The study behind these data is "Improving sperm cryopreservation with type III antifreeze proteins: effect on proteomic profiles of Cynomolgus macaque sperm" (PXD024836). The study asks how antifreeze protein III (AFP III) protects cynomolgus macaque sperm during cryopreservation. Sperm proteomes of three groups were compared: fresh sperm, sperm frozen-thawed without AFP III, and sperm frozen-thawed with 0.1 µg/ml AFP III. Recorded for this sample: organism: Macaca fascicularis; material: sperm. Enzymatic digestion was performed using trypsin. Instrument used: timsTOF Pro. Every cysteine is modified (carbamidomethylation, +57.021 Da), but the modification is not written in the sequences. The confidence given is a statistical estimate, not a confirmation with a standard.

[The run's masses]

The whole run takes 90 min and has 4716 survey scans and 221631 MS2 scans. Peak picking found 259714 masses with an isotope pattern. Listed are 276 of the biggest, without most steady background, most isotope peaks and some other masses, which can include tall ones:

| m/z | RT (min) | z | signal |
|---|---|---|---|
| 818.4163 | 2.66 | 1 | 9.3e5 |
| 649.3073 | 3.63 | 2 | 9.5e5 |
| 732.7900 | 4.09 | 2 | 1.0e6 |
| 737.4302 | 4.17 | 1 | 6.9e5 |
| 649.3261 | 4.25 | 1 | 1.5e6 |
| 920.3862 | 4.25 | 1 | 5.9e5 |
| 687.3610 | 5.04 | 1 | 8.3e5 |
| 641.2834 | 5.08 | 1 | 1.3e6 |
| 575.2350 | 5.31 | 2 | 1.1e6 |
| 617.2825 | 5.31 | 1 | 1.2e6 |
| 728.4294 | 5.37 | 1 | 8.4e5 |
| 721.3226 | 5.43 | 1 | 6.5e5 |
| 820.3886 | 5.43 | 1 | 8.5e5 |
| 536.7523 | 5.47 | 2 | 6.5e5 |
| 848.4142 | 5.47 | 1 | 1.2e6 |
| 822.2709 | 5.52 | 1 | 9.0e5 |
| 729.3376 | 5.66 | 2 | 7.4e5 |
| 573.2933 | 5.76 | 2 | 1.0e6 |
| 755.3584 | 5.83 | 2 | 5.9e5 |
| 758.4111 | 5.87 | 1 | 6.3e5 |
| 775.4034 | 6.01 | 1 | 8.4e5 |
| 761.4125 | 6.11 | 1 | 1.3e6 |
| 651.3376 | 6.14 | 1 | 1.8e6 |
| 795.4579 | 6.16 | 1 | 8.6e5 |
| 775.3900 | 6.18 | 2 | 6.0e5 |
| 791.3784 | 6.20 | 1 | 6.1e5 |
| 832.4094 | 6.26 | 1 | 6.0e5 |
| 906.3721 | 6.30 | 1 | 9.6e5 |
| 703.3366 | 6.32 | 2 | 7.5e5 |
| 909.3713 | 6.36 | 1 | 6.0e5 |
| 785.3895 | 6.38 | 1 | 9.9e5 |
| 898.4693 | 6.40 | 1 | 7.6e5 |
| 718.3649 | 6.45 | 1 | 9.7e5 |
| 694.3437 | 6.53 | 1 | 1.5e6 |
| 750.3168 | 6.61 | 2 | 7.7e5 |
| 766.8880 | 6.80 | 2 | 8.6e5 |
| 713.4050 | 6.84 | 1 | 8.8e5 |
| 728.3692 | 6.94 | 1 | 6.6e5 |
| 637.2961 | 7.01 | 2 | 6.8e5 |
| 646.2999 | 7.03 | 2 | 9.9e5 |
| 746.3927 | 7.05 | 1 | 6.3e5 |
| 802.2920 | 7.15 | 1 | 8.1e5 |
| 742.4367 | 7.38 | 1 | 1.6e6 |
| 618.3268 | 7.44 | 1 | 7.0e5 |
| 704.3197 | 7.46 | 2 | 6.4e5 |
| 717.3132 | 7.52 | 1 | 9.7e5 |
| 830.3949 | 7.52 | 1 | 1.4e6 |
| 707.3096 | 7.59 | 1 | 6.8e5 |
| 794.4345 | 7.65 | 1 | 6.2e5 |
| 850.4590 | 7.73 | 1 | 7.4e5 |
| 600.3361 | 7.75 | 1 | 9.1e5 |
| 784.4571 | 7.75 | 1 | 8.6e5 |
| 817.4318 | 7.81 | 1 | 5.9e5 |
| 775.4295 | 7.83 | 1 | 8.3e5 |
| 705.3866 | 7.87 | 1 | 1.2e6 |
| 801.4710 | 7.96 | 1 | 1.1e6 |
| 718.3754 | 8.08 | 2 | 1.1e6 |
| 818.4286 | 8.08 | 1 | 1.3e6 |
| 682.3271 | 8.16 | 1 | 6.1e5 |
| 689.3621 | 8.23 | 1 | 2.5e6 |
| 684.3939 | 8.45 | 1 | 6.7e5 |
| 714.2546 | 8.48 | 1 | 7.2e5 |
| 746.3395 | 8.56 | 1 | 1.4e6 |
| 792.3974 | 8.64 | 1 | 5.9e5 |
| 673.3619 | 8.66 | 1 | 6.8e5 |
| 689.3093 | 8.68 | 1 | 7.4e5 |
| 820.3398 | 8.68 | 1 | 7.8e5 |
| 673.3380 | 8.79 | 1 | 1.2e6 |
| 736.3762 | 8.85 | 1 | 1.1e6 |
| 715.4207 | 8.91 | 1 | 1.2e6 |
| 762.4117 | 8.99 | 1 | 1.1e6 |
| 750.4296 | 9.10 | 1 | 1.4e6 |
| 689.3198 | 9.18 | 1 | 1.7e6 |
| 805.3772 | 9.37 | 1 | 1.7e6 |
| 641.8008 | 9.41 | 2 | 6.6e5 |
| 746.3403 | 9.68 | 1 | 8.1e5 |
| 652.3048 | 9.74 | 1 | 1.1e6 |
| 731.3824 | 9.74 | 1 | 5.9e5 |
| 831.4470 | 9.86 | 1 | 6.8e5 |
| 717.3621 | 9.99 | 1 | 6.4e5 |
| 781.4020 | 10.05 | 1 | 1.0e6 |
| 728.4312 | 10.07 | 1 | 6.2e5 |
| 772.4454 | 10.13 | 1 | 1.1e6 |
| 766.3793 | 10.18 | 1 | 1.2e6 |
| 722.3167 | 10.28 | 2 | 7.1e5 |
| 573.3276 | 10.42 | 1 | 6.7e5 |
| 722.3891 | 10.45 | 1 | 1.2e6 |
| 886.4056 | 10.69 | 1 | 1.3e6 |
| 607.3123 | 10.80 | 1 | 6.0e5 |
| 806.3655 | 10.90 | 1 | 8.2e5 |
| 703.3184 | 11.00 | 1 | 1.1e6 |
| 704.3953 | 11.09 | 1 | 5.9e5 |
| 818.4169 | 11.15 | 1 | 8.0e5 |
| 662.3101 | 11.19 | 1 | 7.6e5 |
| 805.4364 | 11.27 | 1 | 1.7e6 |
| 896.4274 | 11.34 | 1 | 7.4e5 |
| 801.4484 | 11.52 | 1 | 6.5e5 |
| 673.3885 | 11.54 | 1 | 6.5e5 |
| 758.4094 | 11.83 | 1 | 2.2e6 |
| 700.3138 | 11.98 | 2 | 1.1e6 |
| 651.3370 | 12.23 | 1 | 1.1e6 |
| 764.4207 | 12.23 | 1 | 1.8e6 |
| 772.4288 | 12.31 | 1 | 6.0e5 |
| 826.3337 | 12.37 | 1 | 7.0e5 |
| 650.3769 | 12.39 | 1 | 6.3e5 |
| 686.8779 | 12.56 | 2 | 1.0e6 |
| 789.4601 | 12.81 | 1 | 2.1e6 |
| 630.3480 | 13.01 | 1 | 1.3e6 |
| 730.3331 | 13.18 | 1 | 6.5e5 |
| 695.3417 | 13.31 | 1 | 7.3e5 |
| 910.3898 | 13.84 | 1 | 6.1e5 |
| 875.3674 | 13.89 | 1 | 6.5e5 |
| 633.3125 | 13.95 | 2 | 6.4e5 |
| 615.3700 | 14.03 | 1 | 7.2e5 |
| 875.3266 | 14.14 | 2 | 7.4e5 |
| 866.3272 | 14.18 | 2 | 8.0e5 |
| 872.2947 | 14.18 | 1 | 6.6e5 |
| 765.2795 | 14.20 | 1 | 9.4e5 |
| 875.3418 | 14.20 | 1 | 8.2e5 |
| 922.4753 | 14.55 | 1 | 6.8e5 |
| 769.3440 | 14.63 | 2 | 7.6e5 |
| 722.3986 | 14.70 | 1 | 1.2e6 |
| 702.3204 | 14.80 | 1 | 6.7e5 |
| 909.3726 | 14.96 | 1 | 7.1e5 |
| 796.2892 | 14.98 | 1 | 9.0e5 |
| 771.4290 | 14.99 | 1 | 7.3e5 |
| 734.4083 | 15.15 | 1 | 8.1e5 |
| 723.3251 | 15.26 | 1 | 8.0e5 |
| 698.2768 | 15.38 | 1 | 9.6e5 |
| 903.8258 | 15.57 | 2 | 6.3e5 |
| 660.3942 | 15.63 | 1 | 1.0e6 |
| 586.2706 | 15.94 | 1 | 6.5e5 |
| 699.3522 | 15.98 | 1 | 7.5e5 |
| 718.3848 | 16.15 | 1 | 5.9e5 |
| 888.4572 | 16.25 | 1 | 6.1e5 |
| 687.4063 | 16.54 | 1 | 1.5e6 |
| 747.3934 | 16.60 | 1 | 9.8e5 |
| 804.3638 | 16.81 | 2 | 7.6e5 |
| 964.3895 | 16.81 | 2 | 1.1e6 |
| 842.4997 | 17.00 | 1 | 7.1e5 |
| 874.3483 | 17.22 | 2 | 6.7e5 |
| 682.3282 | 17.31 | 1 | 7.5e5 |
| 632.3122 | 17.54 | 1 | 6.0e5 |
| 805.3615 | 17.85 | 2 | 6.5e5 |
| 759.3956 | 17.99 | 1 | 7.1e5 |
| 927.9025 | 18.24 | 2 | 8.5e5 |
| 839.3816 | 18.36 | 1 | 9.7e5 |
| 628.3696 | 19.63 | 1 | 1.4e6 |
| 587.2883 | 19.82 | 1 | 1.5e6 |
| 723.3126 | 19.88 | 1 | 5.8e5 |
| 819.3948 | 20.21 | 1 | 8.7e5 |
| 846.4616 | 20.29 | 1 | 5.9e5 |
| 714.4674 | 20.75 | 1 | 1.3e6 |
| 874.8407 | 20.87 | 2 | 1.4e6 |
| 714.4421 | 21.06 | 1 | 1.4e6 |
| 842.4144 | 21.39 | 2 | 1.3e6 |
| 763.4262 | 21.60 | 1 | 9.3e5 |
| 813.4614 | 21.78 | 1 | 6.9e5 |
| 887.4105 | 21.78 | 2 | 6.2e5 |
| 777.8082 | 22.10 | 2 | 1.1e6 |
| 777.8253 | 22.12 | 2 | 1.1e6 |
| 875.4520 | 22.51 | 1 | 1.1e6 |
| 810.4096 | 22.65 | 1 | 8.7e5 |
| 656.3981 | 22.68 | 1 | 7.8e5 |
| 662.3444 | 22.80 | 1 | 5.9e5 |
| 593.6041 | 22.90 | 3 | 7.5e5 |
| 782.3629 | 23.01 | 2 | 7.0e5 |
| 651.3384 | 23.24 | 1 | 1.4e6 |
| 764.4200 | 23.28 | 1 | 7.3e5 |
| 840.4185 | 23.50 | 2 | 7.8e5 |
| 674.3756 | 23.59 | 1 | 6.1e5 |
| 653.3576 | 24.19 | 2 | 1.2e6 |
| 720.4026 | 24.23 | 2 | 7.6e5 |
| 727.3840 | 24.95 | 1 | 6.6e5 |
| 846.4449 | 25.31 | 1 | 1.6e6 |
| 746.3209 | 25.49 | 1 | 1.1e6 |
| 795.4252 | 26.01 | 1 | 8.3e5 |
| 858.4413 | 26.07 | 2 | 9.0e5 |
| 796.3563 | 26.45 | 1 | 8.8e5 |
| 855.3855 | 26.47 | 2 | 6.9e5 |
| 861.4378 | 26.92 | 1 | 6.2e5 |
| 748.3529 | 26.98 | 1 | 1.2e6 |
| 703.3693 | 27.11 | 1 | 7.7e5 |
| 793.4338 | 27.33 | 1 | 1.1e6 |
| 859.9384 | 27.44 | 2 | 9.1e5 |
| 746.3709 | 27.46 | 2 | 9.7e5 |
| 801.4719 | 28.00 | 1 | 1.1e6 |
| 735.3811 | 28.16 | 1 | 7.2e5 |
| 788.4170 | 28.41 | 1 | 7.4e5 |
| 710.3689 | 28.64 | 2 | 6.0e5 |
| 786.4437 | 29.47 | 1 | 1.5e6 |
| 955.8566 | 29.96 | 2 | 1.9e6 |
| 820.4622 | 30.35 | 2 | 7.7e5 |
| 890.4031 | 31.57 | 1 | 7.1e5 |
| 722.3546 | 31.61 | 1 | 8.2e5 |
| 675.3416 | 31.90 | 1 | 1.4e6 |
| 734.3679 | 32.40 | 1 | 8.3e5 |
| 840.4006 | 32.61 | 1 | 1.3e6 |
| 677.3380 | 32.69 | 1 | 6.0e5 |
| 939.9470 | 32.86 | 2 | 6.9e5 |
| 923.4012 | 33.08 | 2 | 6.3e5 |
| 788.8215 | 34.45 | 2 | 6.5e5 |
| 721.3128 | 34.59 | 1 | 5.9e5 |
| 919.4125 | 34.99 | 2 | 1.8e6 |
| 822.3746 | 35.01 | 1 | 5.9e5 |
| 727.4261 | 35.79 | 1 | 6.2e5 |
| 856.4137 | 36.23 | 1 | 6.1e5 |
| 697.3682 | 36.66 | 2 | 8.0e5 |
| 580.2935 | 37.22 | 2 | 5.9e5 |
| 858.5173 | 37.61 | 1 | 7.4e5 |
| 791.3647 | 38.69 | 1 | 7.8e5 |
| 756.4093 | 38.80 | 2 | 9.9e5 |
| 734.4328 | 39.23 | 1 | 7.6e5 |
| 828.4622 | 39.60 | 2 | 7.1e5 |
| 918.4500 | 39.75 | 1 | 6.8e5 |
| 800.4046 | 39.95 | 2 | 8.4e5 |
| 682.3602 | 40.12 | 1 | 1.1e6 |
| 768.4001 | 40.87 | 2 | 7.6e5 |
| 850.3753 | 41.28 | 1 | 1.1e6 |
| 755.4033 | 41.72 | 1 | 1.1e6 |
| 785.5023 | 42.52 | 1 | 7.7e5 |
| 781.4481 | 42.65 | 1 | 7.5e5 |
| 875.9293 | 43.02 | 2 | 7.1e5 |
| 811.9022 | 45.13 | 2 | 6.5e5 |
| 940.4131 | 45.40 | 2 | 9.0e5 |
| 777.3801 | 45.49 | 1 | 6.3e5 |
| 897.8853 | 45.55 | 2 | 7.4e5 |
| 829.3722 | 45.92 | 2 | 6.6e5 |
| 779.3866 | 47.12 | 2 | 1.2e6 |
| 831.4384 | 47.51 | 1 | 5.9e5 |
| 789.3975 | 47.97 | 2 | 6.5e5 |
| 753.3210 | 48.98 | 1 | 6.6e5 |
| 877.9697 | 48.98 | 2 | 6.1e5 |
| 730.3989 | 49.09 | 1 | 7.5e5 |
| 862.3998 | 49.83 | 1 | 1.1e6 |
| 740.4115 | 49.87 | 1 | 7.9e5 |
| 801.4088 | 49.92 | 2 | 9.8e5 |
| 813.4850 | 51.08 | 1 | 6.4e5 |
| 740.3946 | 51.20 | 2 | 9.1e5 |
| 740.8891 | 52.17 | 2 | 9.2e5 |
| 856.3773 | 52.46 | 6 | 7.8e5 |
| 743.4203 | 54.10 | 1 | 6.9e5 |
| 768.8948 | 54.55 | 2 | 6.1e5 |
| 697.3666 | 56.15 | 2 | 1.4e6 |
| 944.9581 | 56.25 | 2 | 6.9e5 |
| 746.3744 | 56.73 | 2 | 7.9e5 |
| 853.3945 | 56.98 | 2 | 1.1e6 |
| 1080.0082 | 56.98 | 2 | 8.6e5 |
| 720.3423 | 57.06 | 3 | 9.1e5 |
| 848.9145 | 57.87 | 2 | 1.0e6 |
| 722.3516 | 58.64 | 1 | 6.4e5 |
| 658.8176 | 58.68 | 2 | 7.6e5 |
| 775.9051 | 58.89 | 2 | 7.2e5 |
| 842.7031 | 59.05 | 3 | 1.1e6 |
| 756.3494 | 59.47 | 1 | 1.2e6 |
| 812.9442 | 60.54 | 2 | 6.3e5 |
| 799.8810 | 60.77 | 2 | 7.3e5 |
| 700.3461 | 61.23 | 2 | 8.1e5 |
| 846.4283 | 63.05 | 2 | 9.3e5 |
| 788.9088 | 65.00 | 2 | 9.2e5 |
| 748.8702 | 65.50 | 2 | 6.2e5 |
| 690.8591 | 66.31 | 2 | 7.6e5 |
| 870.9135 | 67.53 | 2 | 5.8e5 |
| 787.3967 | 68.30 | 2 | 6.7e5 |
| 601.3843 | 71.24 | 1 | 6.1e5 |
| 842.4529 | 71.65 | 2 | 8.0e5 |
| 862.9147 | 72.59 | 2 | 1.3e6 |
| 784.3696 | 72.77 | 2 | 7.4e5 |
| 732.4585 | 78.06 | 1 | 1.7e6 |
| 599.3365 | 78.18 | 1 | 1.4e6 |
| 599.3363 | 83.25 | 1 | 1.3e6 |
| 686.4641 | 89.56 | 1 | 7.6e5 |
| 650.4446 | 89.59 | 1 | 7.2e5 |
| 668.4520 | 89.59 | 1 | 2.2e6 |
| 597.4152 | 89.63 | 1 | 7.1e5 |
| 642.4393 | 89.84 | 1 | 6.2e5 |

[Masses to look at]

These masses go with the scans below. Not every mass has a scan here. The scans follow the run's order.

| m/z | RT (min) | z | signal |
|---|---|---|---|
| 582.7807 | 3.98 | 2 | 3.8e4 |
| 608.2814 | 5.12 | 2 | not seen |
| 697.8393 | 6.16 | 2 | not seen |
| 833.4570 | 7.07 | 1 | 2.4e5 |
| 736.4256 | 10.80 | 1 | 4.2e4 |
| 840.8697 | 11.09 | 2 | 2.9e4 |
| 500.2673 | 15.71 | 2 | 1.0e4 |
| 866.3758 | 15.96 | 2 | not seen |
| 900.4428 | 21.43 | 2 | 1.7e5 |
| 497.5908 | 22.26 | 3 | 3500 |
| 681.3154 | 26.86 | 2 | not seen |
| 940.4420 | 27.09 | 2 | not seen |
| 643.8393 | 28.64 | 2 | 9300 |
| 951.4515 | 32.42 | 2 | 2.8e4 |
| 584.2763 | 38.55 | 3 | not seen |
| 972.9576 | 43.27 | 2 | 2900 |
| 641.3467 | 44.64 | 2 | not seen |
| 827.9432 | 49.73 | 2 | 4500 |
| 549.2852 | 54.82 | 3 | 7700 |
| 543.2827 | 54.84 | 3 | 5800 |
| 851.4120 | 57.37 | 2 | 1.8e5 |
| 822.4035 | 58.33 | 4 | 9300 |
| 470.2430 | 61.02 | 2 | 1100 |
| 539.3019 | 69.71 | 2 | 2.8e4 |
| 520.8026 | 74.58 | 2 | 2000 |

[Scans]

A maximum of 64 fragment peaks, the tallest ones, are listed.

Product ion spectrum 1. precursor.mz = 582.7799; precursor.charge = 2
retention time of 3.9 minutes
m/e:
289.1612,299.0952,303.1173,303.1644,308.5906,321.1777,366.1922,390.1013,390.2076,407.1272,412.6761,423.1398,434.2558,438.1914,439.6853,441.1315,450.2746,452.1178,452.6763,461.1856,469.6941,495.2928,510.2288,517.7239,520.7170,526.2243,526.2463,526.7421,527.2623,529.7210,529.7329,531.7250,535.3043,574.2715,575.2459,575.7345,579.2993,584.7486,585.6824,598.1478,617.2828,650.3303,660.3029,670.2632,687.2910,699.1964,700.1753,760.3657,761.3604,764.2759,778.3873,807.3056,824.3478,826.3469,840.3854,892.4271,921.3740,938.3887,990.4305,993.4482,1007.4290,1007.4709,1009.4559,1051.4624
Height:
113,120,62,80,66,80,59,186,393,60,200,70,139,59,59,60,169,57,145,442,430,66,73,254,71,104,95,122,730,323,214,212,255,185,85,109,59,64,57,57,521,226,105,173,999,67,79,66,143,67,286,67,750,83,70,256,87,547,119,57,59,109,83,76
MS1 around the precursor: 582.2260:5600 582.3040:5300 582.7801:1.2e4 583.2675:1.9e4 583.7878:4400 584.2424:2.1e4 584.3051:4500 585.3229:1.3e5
Best hit: LINHCHTNR
Match probability: 99%
Next best: n/a
Interpreted peaks:
| m/z | ion |
|---|---|
| 289.1612 | y2 +NR |
| 390.2076 | y3 +T |
| 527.2623 | y4 +H |
| 687.2910 | y5 +C |
| 824.3478 | y6 +H |
| 412.6761 | y6++ |
| 938.3887 | y7 +N |
| 469.6941 | y7++ |
| 1051.4624 | y8 +I |
| 526.2463 | y8++ |
| 990.4305 | b8 |
| 510.2288 | y4-NH3 |
| 670.2632 | y5-NH3 |
| 921.3740 | y7-NH3 |
| 461.1856 | y7-NH3++ |
| 517.7239 | y8-NH3++ |
| 574.2715 | precursor-NH3++ |

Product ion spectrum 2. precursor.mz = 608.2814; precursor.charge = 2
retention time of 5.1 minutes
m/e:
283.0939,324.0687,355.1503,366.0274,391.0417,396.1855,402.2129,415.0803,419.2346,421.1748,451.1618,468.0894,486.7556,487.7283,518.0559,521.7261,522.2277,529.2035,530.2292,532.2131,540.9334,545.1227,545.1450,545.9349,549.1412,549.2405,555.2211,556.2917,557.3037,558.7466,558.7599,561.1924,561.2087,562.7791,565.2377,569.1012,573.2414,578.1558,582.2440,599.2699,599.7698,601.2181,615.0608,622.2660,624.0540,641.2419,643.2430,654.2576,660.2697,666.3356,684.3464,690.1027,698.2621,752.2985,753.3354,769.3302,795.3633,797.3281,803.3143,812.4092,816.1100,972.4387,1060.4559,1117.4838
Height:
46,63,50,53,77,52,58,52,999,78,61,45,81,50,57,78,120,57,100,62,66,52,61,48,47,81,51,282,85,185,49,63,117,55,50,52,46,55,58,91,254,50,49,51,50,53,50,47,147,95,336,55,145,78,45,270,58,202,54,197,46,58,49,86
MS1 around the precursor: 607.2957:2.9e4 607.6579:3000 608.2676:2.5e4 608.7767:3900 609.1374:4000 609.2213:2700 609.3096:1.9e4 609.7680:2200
Best hit: VGSCQQHPFR
Match probability: 99%
Next best: n/a
Interpreted peaks:
| m/z | ion |
|---|---|
| 419.2346 | y3 +PFR |
| 556.2917 | y4 +H |
| 684.3464 | y5 +Q |
| 812.4092 | y6 +Q |
| 972.4387 | y7 +C |
| 558.7466 | y9++ +GS |
| 532.2131 | b5 |
| 660.2697 | b6 +Q |
| 797.3281 | b7 +H |
| 402.2129 | y3-NH3 |
| 521.7261 | y8-NH3++ |
| 643.2430 | b6-NH3 |
| 769.3302 | a7 |
| 599.7698 | precursor-NH3++ |

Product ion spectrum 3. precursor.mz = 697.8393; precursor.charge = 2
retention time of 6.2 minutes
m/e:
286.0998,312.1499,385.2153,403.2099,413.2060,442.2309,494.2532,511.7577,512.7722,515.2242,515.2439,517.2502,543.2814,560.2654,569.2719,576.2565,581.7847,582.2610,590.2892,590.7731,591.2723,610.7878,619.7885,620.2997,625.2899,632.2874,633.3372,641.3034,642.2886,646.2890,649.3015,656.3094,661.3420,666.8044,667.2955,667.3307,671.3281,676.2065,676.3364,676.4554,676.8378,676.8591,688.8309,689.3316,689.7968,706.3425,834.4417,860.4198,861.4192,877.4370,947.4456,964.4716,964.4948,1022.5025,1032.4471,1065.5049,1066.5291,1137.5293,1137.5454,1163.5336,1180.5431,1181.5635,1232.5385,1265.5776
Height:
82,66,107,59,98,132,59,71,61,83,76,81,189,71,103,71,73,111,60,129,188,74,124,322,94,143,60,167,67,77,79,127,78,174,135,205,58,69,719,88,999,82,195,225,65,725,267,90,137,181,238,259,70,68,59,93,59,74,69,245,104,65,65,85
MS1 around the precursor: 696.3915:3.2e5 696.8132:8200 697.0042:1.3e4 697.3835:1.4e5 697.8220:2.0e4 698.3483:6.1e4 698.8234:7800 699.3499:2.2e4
Best hit: LTDTSK[+43.0058]YTGTHK
Match probability: 90%
Next best: n/a
Interpreted peaks:
| m/z | ion |
|---|---|
| 385.2153 | y3 +THK |
| 442.2309 | y4 +G |
| 543.2814 | y5 +T |
| 706.3425 | y6 +Y |
| 877.4370 | y7 +K[+43.0058] |
| 964.4716 | y8 +S |
| 1065.5049 | y9 +T |
| 1180.5431 | y10 +D |
| 590.7731 | y10++ |
| 641.3034 | y11++ +T |
| 860.4198 | y7-NH3 |
| 947.4456 | y8-NH3 |
| 1163.5336 | y10-NH3 |
| 582.2610 | y10-NH3++ |
| 632.2874 | y11-H2O++ |
| 312.1499 | b3-H2O |
| 413.2060 | b4-H2O |
| 671.3281 | b6-H2O |
| 688.8309 | precursor-H2O++ |
| 689.3316 | precursor-NH3++ |
| 591.2723 | y10++ isotope |

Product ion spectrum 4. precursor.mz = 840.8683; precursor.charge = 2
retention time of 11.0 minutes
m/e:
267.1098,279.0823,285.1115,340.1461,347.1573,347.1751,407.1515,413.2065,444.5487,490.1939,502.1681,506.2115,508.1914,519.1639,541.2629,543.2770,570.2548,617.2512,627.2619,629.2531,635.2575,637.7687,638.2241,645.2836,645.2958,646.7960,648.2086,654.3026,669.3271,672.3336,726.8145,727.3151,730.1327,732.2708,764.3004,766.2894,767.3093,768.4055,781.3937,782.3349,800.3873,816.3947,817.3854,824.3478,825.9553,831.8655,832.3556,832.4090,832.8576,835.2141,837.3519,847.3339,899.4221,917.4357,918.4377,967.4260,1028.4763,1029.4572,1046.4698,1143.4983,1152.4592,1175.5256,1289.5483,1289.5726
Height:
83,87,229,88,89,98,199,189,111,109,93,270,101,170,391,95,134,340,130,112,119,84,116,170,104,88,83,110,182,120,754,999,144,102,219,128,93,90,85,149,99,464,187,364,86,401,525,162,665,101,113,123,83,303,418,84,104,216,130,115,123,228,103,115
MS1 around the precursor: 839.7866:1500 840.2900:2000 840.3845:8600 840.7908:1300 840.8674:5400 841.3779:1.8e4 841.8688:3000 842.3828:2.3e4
Best hit: EVYNEETFQQEHK
Match probability: 99%
Next best: n/a
Interpreted peaks:
| m/z | ion |
|---|---|
| 413.2065 | y3 +EHK |
| 541.2629 | y4 +Q |
| 669.3271 | y5 +Q |
| 816.3947 | y6 +F |
| 917.4357 | y7 +T |
| 1046.4698 | y8 +E |
| 1175.5256 | y9 +E |
| 1289.5726 | y10 +N |
| 645.2958 | y10++ |
| 726.8145 | y11++ +Y |
| 506.2115 | b4 |
| 635.2575 | b5 +E |
| 764.3004 | b6 +E |
| 899.4221 | y7-H2O |
| 1028.4763 | y8-H2O |
| 1029.4572 | y8-NH3 |
| 617.2512 | b5-H2O |
| 847.3339 | b7-H2O |
| 831.8655 | precursor-H2O++ |
| 832.3556 | precursor-NH3++ |
| 407.1515 | int YNE |
| 727.3151 | y11++ isotope |
| 832.8576 | precursor-NH3++ isotope |

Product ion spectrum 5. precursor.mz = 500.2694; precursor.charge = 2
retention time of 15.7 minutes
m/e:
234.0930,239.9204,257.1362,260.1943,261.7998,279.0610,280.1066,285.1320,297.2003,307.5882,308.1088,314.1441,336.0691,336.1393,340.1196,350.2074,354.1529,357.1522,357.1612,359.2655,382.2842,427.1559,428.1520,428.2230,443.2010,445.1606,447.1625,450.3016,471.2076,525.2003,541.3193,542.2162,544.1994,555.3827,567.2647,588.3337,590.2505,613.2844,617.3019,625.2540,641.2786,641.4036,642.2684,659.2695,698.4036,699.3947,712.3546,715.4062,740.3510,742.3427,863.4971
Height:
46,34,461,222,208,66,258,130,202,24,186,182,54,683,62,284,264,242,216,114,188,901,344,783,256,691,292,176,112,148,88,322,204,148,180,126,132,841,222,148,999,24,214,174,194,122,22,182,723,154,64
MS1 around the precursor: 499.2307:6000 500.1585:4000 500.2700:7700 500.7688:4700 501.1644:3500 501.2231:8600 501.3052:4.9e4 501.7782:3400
Best hit: HFCPVVLK
Match probability: 98%
Next best: n/a
Interpreted peaks:
| m/z | ion |
|---|---|
| 260.1943 | y2 +LK |
| 359.2655 | y3 +V |
| 555.3827 | y5 +PV |
| 715.4062 | y6 +C |
| 285.1320 | b2 +HF |
| 445.1606 | b3 +C |
| 542.2162 | b4 +P |
| 641.2786 | b5 +V |
| 740.3510 | b6 +V |
| 427.1559 | b3-H2O |
| 257.1362 | a2 |
| 613.2844 | a5 |
| 712.3546 | a6 |

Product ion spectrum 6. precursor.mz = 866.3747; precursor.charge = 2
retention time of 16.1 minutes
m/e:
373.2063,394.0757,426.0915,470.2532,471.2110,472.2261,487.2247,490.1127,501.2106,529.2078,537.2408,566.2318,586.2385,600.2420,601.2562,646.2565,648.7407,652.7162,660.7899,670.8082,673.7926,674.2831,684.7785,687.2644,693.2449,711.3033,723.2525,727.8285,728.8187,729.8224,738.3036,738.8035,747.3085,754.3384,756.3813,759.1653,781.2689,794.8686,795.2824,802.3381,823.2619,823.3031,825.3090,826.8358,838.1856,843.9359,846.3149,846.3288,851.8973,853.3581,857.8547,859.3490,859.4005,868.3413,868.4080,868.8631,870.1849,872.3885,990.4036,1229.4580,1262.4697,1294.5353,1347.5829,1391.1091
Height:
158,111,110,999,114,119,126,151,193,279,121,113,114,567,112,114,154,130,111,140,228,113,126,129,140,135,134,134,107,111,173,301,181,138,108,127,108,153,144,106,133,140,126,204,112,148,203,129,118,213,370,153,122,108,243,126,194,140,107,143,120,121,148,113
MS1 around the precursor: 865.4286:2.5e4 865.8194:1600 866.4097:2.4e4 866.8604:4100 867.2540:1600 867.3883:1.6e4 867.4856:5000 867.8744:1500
Best hit: YNNHAFEEQEPPEK
Match probability: 99%
Next best: n/a
Interpreted peaks:
| m/z | ion |
|---|---|
| 373.2063 | y3 +PEK |
| 470.2532 | y4 +P |
| 670.8082 | y11++ |
| 727.8285 | y12++ +N |
| 529.2078 | b4 |
| 600.2420 | b5 +A |
| 747.3085 | b6 +F |
| 728.8187 | b12++ |
| 859.3490 | b7-NH3 |
| 857.8547 | precursor-NH3++ |

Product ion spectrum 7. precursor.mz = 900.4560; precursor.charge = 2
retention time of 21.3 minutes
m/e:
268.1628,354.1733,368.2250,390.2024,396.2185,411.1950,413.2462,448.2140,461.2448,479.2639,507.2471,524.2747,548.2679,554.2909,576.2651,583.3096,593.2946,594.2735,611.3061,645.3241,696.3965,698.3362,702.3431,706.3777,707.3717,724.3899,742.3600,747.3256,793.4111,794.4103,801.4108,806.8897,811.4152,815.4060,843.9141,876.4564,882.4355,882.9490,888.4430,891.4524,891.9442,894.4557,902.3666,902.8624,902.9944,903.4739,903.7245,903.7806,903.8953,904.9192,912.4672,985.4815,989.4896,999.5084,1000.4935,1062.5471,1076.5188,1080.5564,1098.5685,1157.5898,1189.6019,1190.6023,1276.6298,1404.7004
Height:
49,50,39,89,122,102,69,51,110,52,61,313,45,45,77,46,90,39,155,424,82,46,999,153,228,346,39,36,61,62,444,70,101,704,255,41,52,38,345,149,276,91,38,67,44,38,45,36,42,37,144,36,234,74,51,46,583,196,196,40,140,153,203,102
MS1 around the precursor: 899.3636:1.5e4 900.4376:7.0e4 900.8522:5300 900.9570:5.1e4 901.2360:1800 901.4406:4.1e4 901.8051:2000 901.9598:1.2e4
Best hit: IGPQQSISTSVGPSASQR
Match probability: 99%
Next best: n/a
Interpreted peaks:
| m/z | ion |
|---|---|
| 390.2024 | y3 +SQR |
| 461.2448 | y4 +A |
| 548.2679 | y5 +S |
| 645.3241 | y6 +P |
| 702.3431 | y7 +G |
| 801.4108 | y8 +V |
| 888.4430 | y9 +S |
| 989.4896 | y10 +T |
| 1076.5188 | y11 +S |
| 1189.6019 | y12 +I |
| 1276.6298 | y13 +S |
| 1404.7004 | y14 +Q |
| 815.4060 | y16++ +PQ |
| 843.9141 | y17++ +G |
| 268.1628 | b3 +IGP |
| 396.2185 | b4 +Q |
| 524.2747 | b5 +Q |
| 611.3061 | b6 +S |
| 724.3899 | b7 +I |
| 811.4152 | b8 +S |
| 912.4672 | b9 +T |
| 999.5084 | b10 +S |
| 1098.5685 | b11 +V |
| 806.8897 | y16-NH3++ |
| 507.2471 | b5-NH3 |
| 593.2946 | b6-H2O |
| 594.2735 | b6-NH3 |
| 706.3777 | b7-H2O |
| 707.3717 | b7-NH3 |
| 793.4111 | b8-H2O |
| 894.4557 | b9-H2O |
| 1080.5564 | b11-H2O |
| 368.2250 | a4 |
| 583.3096 | a6 |
| 696.3965 | a7 |
| 891.4524 | precursor-H2O++ |
| 891.9442 | precursor-NH3++ |
| 354.1733 | int PQQ |
| 411.1950 | int GPQQ |
| 794.4103 | b8-H2O isotope |
| 1190.6023 | y12 isotope |

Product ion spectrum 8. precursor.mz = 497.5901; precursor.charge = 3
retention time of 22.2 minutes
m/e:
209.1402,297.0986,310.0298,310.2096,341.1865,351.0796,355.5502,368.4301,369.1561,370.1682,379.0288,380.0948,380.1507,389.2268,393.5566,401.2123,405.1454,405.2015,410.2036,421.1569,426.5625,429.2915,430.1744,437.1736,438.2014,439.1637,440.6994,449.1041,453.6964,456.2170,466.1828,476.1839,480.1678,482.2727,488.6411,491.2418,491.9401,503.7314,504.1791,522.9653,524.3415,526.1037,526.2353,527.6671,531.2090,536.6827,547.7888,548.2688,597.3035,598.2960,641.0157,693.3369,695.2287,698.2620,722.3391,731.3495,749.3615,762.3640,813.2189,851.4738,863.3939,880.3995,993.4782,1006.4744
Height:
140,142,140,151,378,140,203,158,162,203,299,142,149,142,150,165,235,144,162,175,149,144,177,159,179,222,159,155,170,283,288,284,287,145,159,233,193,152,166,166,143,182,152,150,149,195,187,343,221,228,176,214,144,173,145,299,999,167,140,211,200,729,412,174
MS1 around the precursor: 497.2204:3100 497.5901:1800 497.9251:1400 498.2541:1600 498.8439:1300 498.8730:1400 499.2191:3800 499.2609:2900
Best hit: SPIVTIMGHVDHGK
Match probability: 90%
Next best: n/a
Interpreted peaks:
| m/z | ion |
|---|---|
| 341.1865 | y3 +HGK |
| 456.2170 | y4 +D |
| 749.3615 | y7 +GHV |
| 880.3995 | y8 +M |
| 440.6994 | y8++ |
| 993.4782 | y9 +I |
| 597.3035 | y11++ +VT |
| 438.2014 | y4-H2O |
| 731.3495 | y7-H2O |
| 310.2096 | int PIV |
| 524.3415 | int PIVTI |

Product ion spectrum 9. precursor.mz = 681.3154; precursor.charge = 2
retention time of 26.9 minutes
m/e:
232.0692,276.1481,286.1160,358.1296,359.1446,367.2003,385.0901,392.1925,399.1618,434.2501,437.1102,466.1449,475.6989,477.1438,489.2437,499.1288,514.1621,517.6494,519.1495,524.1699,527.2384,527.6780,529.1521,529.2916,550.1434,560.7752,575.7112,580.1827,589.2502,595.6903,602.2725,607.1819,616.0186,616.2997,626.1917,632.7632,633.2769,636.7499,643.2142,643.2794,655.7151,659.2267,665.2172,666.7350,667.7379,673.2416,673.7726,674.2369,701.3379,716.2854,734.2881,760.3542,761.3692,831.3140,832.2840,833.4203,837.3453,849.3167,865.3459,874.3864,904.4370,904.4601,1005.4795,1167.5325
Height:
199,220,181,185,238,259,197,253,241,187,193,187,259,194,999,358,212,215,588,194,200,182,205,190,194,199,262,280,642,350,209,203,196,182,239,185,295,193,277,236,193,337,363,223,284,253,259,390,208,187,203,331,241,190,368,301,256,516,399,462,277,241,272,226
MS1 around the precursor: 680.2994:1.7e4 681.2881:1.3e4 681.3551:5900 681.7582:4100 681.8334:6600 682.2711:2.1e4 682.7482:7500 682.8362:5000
Best hit: HGYMIVGDPMGGK
Match probability: 90%
Next best: n/a
Interpreted peaks:
| m/z | ion |
|---|---|
| 392.1925 | y4 |
| 489.2437 | y5 +P |
| 760.3542 | y8 +VGD |
| 1167.5325 | y11 +YMI |
| 602.2725 | b5 |
| 701.3379 | b6 +V |
| 643.2794 | y7-H2O |

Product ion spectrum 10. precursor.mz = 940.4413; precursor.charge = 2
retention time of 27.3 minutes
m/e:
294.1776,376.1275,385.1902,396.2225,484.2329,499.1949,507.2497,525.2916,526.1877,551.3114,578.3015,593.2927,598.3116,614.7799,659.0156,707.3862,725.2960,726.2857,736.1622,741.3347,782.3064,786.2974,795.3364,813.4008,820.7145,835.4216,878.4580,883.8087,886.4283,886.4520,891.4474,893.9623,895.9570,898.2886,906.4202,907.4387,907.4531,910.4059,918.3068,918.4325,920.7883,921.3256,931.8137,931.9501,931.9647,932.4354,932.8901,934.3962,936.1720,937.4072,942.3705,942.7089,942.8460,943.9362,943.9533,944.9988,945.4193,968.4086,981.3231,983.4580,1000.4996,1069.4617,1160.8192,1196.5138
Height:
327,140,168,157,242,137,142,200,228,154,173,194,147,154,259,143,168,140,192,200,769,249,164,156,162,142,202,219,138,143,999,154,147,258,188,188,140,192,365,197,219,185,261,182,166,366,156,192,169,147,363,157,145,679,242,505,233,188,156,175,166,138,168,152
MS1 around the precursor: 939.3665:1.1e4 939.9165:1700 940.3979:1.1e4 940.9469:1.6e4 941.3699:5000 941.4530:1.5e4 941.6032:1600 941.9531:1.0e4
Best hit: IGPQQSISTSVGPSAS[+79.9663]QR
Match probability: 30%
Next best: IGPQQSISTSVGPS[+79.9663]ASQR (confidence 15%)
Interpreted peaks for the first candidate:
| m/z | ion |
|---|---|
| 725.2960 | y6 |
| 782.3064 | y7 +G |
| 968.4086 | y9 +SV |
| 1069.4617 | y10 +T |
| 396.2225 | b4 |
| 507.2497 | b5-NH3 |
| 593.2927 | b6-H2O |
| 891.4474 | precursor-H3PO4++ |

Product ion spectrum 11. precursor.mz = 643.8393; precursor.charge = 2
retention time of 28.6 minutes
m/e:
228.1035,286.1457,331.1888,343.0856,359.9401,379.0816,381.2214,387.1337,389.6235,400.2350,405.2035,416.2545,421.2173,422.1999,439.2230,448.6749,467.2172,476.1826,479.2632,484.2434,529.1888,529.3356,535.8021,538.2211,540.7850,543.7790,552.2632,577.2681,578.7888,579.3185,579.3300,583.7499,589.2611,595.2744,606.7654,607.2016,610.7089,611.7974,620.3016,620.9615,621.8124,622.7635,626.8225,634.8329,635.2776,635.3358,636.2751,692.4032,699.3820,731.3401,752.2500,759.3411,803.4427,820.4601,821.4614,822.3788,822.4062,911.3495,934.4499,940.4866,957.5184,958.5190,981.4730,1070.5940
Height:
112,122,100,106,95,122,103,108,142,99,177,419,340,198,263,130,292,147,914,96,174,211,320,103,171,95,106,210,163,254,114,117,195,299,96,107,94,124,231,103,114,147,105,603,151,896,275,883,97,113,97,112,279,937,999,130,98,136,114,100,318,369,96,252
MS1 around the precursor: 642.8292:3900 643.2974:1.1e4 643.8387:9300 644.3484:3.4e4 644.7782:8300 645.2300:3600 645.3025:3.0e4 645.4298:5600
Best hit: ESIHQYLLQR
Match probability: 99%
Next best: n/a
Interpreted peaks:
| m/z | ion |
|---|---|
| 416.2545 | y3 +LQR |
| 529.3356 | y4 +L |
| 692.4032 | y5 +Y |
| 820.4601 | y6 +Q |
| 957.5184 | y7 +H |
| 479.2632 | y7++ |
| 1070.5940 | y8 +I |
| 535.8021 | y8++ |
| 579.3300 | y9++ +S |
| 467.2172 | b4 |
| 595.2744 | b5 +Q |
| 286.1457 | y2-NH3 |
| 803.4427 | y6-NH3 |
| 940.4866 | y7-NH3 |
| 577.2681 | b5-H2O |
| 484.2434 | b8-NH3++ |
| 439.2230 | a4 |
| 634.8329 | precursor-H2O++ |
| 635.3358 | precursor-NH3++ |
| 958.5190 | y7 isotope |

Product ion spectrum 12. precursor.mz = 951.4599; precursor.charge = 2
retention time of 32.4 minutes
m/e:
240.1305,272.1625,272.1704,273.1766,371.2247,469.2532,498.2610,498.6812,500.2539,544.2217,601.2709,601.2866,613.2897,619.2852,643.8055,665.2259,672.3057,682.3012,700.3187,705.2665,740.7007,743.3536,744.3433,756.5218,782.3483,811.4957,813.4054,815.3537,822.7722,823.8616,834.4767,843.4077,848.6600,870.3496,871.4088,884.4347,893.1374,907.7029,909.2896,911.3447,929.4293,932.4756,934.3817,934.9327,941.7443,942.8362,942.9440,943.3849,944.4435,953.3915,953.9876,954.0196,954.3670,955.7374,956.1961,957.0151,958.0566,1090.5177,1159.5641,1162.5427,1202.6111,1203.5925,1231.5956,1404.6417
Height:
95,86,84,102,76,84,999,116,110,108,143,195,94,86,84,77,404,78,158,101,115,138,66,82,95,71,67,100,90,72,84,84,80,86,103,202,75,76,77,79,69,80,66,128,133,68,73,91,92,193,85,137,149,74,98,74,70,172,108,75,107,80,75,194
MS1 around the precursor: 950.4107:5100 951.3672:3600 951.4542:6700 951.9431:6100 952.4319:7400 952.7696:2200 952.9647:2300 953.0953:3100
Best hit: KEIDDAAQFAISDPEPR
Match probability: 99%
Next best: n/a
Interpreted peaks:
| m/z | ion |
|---|---|
| 272.1704 | y2 +PR |
| 498.2610 | y4 +PE |
| 613.2897 | y5 +D |
| 700.3187 | y6 +S |
| 813.4054 | y7 +I |
| 884.4347 | y8 +A |
| 1159.5641 | y10 +QF |
| 371.2247 | b3 +KEI |
| 601.2866 | b5 +DD |
| 672.3057 | b6 +A |
| 743.3536 | b7 +A |
| 871.4088 | b8 +Q |
| 1202.6111 | b11 +FAI |
| 1404.6417 | b13 +SD |
| 682.3012 | y6-H2O |
| 240.1305 | b2-H2O |
| 942.9440 | precursor-NH3++ |

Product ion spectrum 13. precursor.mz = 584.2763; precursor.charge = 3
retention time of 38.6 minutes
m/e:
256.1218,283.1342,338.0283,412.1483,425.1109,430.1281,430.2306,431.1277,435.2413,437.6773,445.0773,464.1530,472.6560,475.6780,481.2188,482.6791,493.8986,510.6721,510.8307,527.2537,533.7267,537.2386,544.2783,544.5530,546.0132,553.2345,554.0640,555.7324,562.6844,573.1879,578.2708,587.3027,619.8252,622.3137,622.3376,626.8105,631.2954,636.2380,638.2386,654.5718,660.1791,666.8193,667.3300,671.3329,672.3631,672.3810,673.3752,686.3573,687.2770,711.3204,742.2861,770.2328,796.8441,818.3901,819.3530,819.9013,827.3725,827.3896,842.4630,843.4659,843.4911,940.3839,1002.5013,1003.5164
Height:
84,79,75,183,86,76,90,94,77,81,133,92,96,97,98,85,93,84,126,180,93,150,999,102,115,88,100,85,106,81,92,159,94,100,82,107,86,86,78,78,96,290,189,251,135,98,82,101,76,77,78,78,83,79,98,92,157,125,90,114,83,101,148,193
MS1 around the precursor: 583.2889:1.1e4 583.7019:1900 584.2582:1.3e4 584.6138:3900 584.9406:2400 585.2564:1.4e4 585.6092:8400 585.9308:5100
Best hit: PSSFCGICGLKPTGNR
Match probability: 90%
Next best: n/a
Interpreted peaks:
| m/z | ion |
|---|---|
| 544.2783 | y5 |
| 672.3810 | y6 +K |
| 842.4630 | y8 +GL |
| 1002.5013 | y9 +C |
| 666.8193 | y12++ +CGI |
| 827.3896 | y15++ +SSF |
| 636.2380 | b6 |
| 527.2537 | y5-NH3 |
| 818.3901 | y15-H2O++ |
| 578.2708 | precursor-H2O+++ |

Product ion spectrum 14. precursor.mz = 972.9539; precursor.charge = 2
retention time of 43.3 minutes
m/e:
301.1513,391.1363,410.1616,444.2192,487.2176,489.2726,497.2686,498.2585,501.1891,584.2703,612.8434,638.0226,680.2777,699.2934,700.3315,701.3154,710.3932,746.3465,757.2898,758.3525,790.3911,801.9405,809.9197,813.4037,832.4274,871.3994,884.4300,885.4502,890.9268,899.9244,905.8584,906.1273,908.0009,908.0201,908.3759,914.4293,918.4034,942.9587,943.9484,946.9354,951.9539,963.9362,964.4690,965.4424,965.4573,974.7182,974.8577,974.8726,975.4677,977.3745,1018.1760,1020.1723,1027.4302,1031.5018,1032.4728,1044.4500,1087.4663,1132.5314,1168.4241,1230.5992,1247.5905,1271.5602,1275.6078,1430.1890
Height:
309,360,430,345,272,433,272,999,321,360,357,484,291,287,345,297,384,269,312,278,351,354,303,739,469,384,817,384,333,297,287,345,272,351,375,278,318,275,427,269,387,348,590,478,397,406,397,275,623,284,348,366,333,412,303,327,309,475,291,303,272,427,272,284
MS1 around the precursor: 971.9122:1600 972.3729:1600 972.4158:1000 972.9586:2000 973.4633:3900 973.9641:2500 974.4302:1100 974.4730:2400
Best hit: K[+43.0058]EIDDAAQFAISDPEPR
Match probability: 40%
Next best: n/a
Interpreted peaks:
| m/z | ion |
|---|---|
| 498.2585 | y4 |
| 700.3315 | y6 +SD |
| 813.4037 | y7 +I |
| 884.4300 | y8 +A |
| 1031.5018 | y9 +F |
| 1230.5992 | y11 +AQ |
| 301.1513 | b2 +K[+43.0058]E |
| 914.4293 | b8 |
| 1132.5314 | b10 +FA |
| 1044.4500 | b9-NH3 |
| 964.4690 | precursor-NH3++ |

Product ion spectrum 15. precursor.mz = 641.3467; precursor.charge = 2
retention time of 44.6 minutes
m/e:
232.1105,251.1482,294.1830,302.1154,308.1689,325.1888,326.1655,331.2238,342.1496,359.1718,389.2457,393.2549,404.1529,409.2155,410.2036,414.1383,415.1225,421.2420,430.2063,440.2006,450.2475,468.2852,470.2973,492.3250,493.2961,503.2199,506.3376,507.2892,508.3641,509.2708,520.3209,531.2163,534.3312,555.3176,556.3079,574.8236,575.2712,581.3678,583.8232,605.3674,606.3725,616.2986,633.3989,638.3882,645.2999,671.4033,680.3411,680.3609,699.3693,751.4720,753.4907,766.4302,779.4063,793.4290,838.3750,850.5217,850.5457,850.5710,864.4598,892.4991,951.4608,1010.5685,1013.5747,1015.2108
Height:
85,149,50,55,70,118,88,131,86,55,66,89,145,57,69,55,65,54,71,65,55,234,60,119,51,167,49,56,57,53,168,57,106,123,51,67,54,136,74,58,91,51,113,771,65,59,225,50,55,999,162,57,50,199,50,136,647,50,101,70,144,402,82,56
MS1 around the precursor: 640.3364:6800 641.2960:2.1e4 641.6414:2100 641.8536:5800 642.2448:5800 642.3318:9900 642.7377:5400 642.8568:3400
Best hit: DGVCVLGLHLAK
Match probability: 99%
Next best: n/a
Interpreted peaks:
| m/z | ion |
|---|---|
| 468.2852 | y4 |
| 581.3678 | y5 +L |
| 638.3882 | y6 +G |
| 751.4720 | y7 +L |
| 850.5457 | y8 +V |
| 1010.5685 | y9 +C |
| 555.3176 | y10++ +V |
| 583.8232 | y11++ +G |
| 531.2163 | b5 |
| 951.4608 | b9 |
| 414.1383 | b4-H2O |
| 503.2199 | a5 |
| 251.1482 | int LH |
| 308.1689 | int GLH |
| 359.1718 | int VCV |
| 430.2063 | int CVLG |

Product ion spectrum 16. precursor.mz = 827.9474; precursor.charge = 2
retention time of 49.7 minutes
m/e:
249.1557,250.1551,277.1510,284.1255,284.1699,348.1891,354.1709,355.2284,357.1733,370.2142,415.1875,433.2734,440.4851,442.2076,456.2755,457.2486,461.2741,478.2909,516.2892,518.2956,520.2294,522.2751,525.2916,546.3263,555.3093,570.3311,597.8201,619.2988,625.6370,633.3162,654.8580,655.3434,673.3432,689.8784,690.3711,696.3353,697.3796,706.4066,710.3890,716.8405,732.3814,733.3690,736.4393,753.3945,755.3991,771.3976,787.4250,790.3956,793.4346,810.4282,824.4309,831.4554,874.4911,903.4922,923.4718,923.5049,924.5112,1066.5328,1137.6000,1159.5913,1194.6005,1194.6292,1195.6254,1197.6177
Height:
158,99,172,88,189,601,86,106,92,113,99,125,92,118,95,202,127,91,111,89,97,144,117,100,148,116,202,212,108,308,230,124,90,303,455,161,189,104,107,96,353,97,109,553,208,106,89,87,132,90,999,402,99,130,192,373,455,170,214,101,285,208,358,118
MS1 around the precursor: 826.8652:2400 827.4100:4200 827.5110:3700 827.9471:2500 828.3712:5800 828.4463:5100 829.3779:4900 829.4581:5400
Best hit: IYAIGDVVAGPMLAHK
Match probability: 99%
Next best: n/a
Interpreted peaks:
| m/z | ion |
|---|---|
| 284.1699 | y2 +HK |
| 753.3945 | y7 |
| 824.4309 | y8 +A |
| 923.5049 | y9 +V |
| 1137.6000 | y11 +DV |
| 1194.6292 | y12 +G |
| 597.8201 | y12++ |
| 689.8784 | y14++ +AI |
| 771.3976 | y15++ +Y |
| 277.1510 | b2 +IY |
| 348.1891 | b3 +A |
| 461.2741 | b4 +I |
| 518.2956 | b5 +G |
| 633.3162 | b6 +D |
| 732.3814 | b7 +V |
| 831.4554 | b8 +V |
| 249.1557 | a2 |
| 357.1733 | int AIGD |

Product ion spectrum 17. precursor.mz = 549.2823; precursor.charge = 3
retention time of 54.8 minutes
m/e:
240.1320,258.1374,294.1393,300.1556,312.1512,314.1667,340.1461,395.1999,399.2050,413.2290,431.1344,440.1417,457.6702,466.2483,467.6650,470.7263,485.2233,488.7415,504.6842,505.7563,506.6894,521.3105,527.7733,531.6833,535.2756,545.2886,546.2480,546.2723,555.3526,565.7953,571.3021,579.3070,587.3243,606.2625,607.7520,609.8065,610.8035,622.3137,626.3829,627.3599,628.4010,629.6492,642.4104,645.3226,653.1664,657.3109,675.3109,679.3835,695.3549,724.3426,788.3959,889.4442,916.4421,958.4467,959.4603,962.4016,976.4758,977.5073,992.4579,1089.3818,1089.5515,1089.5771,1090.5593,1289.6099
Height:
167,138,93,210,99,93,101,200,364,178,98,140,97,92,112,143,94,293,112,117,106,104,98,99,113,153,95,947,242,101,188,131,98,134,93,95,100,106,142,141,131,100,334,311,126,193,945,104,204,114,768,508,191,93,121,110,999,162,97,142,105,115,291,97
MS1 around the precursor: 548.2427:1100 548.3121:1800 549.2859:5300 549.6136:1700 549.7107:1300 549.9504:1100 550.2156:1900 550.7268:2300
Best hit: GSLVAELSTIEFSHR
Match probability: 99%
Next best: n/a
Interpreted peaks:
| m/z | ion |
|---|---|
| 399.2050 | y3 +SHR |
| 546.2723 | y4 +F |
| 675.3109 | y5 +E |
| 788.3959 | y6 +I |
| 889.4442 | y7 +T |
| 976.4758 | y8 +S |
| 488.7415 | y8++ |
| 1089.5515 | y9 +L |
| 545.2886 | y9++ |
| 609.8065 | y10++ +E |
| 645.3226 | y11++ +A |
| 657.3109 | y5-H2O |
| 959.4603 | y8-NH3 |
| 240.1320 | b3-H2O |
| 314.1667 | int AEL |

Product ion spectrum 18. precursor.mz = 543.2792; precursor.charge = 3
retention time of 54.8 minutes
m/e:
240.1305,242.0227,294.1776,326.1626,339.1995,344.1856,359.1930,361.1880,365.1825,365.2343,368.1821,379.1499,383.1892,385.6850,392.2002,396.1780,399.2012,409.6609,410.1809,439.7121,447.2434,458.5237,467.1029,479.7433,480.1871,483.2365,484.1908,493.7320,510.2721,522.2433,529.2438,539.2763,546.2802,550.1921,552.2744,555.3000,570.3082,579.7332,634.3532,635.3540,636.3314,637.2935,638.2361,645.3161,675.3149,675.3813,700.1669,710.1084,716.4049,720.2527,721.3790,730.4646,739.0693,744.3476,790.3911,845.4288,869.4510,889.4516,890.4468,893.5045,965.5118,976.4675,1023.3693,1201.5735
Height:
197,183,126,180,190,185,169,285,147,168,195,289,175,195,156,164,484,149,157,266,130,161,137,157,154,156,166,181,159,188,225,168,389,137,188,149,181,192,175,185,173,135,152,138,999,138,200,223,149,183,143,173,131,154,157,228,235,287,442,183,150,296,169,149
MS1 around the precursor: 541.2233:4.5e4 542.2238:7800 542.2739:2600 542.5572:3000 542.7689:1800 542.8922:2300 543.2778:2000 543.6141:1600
Against scan 17, the neutral mass is about 18.01 Da lighter. Shared peaks include that scan's y3, y4, y5, y7, y8 and y11++.
Best hit: GS[-18.0106]LVAELSTIEFSHR
Match probability: 80%
Next best: n/a
Interpreted peaks:
| m/z | ion |
|---|---|
| 399.2012 | y3 +SHR |
| 546.2802 | y4 +F |
| 675.3149 | y5 +E |
| 889.4516 | y7 +TI |
| 976.4675 | y8 +S |
| 645.3161 | y11++ +AEL |
| 240.1305 | b3 +GS[-18.0106]L |
| 339.1995 | b4 +V |
| 539.2763 | b6 +AE |
| 529.2438 | y4-NH3 |
| 479.7433 | y8-H2O++ |
| 1201.5735 | y10-NH3 |
| 636.3314 | y11-H2O++ |
| 634.3532 | b7-H2O |
| 721.3790 | b8-H2O |

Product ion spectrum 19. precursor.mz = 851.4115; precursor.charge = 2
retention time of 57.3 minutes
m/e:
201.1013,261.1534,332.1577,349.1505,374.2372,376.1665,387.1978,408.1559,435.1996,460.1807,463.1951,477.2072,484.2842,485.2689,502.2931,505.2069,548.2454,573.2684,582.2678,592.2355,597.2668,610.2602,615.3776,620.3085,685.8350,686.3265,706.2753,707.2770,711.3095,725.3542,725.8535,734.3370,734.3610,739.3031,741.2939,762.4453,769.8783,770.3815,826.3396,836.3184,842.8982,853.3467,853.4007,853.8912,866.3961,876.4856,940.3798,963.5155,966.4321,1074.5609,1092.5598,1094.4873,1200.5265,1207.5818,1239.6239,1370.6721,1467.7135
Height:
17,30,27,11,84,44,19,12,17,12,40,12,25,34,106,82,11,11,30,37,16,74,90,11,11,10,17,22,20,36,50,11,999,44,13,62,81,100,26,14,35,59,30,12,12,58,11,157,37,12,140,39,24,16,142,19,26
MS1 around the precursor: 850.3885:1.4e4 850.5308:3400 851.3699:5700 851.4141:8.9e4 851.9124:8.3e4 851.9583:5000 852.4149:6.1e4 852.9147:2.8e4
Best hit: YAPMFESNFIQINK
Match probability: 99%
Next best: n/a
Interpreted peaks:
| m/z | ion |
|---|---|
| 261.1534 | y2 +NK |
| 374.2372 | y3 +I |
| 502.2931 | y4 +Q |
| 615.3776 | y5 +I |
| 762.4453 | y6 +F |
| 876.4856 | y7 +N |
| 963.5155 | y8 +S |
| 1092.5598 | y9 +E |
| 1239.6239 | y10 +F |
| 620.3085 | y10++ |
| 1370.6721 | y11 +M |
| 685.8350 | y11++ |
| 1467.7135 | y12 +P |
| 734.3610 | y12++ |
| 769.8783 | y13++ +A |
| 332.1577 | b3 +YAP |
| 463.1951 | b4 +M |
| 610.2602 | b5 +F |
| 739.3031 | b6 +E |
| 826.3396 | b7 +S |
| 940.3798 | b8 +N |
| 1200.5265 | b10 +FI |
| 484.2842 | y4-H2O |
| 485.2689 | y4-NH3 |
| 725.3542 | y12-H2O++ |
| 725.8535 | y12-NH3++ |
| 435.1996 | a4 |
| 582.2678 | a5 |
| 711.3095 | a6 |
| 842.8982 | precursor-NH3++ |
| 376.1665 | int PMF |
| 408.1559 | int MFE |
| 505.2069 | int PMFE |
| 592.2355 | int PMFES |
| 706.2753 | int PMFESN |
| 770.3815 | y13++ isotope |

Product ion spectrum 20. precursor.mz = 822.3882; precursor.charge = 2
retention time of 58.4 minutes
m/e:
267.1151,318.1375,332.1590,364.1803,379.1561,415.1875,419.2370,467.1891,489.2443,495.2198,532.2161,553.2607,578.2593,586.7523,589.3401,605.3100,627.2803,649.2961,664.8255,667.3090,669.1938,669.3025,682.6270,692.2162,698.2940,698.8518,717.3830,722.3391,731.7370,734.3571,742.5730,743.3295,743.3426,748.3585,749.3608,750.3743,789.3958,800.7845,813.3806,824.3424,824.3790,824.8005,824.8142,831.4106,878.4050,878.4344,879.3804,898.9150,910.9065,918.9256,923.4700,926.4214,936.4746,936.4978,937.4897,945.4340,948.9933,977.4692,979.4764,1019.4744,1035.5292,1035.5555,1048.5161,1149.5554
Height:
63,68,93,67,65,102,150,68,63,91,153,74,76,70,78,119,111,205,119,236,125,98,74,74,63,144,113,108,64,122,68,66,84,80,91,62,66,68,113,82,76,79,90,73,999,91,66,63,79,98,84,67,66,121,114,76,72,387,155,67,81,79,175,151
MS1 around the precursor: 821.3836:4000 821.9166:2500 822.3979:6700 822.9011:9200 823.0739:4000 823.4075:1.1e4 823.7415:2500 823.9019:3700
Best hit: TVMYTAVGSEWRPF
Match probability: 99%
Next best: n/a
Interpreted peaks:
| m/z | ion |
|---|---|
| 419.2370 | y3 +RPF |
| 605.3100 | y4 +W |
| 734.3571 | y5 +E |
| 878.4050 | y7 +GS |
| 977.4692 | y8 +V |
| 489.2443 | y8++ |
| 1048.5161 | y9 +A |
| 1149.5554 | y10 +T |
| 722.3391 | y12++ +MY |
| 332.1590 | b3 +TVM |
| 495.2198 | b4 +Y |
| 667.3090 | b6 +TA |
| 578.2593 | b5-H2O |
| 649.2961 | b6-H2O |
| 748.3585 | b7-H2O |
| 813.3806 | precursor-H2O++ |
| 467.1891 | int MYTA |

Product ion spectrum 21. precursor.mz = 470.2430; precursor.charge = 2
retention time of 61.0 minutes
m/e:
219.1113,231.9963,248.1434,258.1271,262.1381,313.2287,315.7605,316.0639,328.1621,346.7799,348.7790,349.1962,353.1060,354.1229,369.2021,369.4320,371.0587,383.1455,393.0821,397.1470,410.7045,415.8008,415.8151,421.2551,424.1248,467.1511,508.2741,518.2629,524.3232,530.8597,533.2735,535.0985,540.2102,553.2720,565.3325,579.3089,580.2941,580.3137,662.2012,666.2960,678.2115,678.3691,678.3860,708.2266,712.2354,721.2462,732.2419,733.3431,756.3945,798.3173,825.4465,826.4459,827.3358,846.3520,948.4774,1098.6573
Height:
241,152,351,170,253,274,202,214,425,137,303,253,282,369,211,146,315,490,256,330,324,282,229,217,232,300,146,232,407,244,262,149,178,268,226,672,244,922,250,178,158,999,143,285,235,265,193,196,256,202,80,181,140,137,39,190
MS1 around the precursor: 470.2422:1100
Best hit: NFVAFVDK
Match probability: 99%
Next best: n/a
Interpreted peaks:
| m/z | ion |
|---|---|
| 262.1381 | y2 +DK |
| 508.2741 | y4 +FV |
| 579.3089 | y5 +A |
| 678.3860 | y6 +V |
| 825.4465 | y7 +F |
| 678.3691 | b6 |

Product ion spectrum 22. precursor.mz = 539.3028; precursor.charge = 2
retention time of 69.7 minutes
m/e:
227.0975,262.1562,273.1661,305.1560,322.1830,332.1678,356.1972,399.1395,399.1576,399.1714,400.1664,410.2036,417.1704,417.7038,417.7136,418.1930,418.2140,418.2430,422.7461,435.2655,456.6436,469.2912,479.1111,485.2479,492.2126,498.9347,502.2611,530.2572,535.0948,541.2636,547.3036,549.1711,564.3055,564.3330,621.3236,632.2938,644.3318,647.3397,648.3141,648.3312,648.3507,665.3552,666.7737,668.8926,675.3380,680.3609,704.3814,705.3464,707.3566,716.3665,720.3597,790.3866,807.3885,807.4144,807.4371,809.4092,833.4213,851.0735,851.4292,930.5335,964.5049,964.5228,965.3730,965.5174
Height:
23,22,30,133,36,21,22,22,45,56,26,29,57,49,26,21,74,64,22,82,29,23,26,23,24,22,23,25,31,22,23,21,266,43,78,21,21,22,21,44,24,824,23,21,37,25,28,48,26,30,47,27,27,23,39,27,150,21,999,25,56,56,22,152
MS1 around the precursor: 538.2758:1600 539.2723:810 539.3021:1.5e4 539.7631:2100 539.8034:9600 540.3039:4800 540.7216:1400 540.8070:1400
Best hit: LLWTELFR
Match probability: 99%
Next best: n/a
Interpreted peaks:
| m/z | ion |
|---|---|
| 322.1830 | y2 +FR |
| 435.2655 | y3 +L |
| 564.3055 | y4 +E |
| 665.3552 | y5 +T |
| 851.4292 | y6 +W |
| 964.5049 | y7 +L |
| 305.1560 | y2-NH3 |
| 418.2430 | y3-NH3 |
| 647.3397 | y5-H2O |
| 648.3312 | y5-NH3 |
| 833.4213 | y6-H2O |
| 417.7038 | y6-NH3++ |
| 399.1576 | int WTE-H2O |
| 417.1704 | int WTE |
| 530.2572 | int LWTE |

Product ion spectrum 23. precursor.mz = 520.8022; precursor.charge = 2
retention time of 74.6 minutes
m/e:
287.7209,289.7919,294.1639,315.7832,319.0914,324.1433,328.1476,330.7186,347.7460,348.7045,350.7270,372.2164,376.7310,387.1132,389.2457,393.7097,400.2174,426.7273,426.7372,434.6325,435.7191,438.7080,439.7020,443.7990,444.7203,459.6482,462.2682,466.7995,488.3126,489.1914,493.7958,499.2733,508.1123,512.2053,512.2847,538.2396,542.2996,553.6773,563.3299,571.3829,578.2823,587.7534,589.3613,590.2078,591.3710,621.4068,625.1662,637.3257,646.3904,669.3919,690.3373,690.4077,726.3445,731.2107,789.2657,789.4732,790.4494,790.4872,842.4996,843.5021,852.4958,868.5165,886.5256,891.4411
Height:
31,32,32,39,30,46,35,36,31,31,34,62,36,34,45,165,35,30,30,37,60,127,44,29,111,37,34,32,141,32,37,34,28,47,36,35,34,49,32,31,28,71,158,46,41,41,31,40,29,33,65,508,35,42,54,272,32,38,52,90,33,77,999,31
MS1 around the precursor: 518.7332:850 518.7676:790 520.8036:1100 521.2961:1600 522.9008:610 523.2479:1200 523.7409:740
Best hit: GPPVTTVLTR
Match probability: 99%
Next best: n/a
Interpreted peaks:
| m/z | ion |
|---|---|
| 389.2457 | y3 +LTR |
| 488.3126 | y4 +V |
| 589.3613 | y5 +T |
| 690.4077 | y6 +T |
| 789.4732 | y7 +V |
| 886.5256 | y8 +P |
| 372.2164 | y3-NH3 |
| 868.5165 | y8-H2O |
| 512.2847 | precursor-NH3++ |

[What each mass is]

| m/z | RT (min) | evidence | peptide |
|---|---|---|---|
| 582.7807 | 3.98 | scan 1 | LINHCHTNR |
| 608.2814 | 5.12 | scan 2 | VGSCQQHPFR |
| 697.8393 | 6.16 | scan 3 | LTDTSK[+43.0058]YTGTHK |
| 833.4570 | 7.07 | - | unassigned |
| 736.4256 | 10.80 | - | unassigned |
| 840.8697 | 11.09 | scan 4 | EVYNEETFQQEHK |
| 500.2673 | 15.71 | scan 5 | HFCPVVLK |
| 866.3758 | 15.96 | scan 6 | YNNHAFEEQEPPEK |
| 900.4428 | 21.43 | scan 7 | IGPQQSISTSVGPSASQR |
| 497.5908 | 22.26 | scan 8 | SPIVTIMGHVDHGK |
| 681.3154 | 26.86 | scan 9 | HGYMIVGDPMGGK |
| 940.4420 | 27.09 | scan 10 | IGPQQSISTSVGPSAS[+79.9663]QR (only a guess) |
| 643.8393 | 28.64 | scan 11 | ESIHQYLLQR |
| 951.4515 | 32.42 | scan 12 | KEIDDAAQFAISDPEPR |
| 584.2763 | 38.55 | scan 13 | PSSFCGICGLKPTGNR |
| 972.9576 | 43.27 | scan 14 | K[+43.0058]EIDDAAQFAISDPEPR (only a guess) |
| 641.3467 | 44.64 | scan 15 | DGVCVLGLHLAK |
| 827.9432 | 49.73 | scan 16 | IYAIGDVVAGPMLAHK |
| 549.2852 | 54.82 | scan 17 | GSLVAELSTIEFSHR |
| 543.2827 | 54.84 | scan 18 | GS[-18.0106]LVAELSTIEFSHR (uncertain) |
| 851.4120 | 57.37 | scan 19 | YAPMFESNFIQINK |
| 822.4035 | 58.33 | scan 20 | TVMYTAVGSEWRPF |
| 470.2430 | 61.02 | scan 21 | NFVAFVDK |
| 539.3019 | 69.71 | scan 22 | LLWTELFR |
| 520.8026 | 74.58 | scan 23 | GPPVTTVLTR |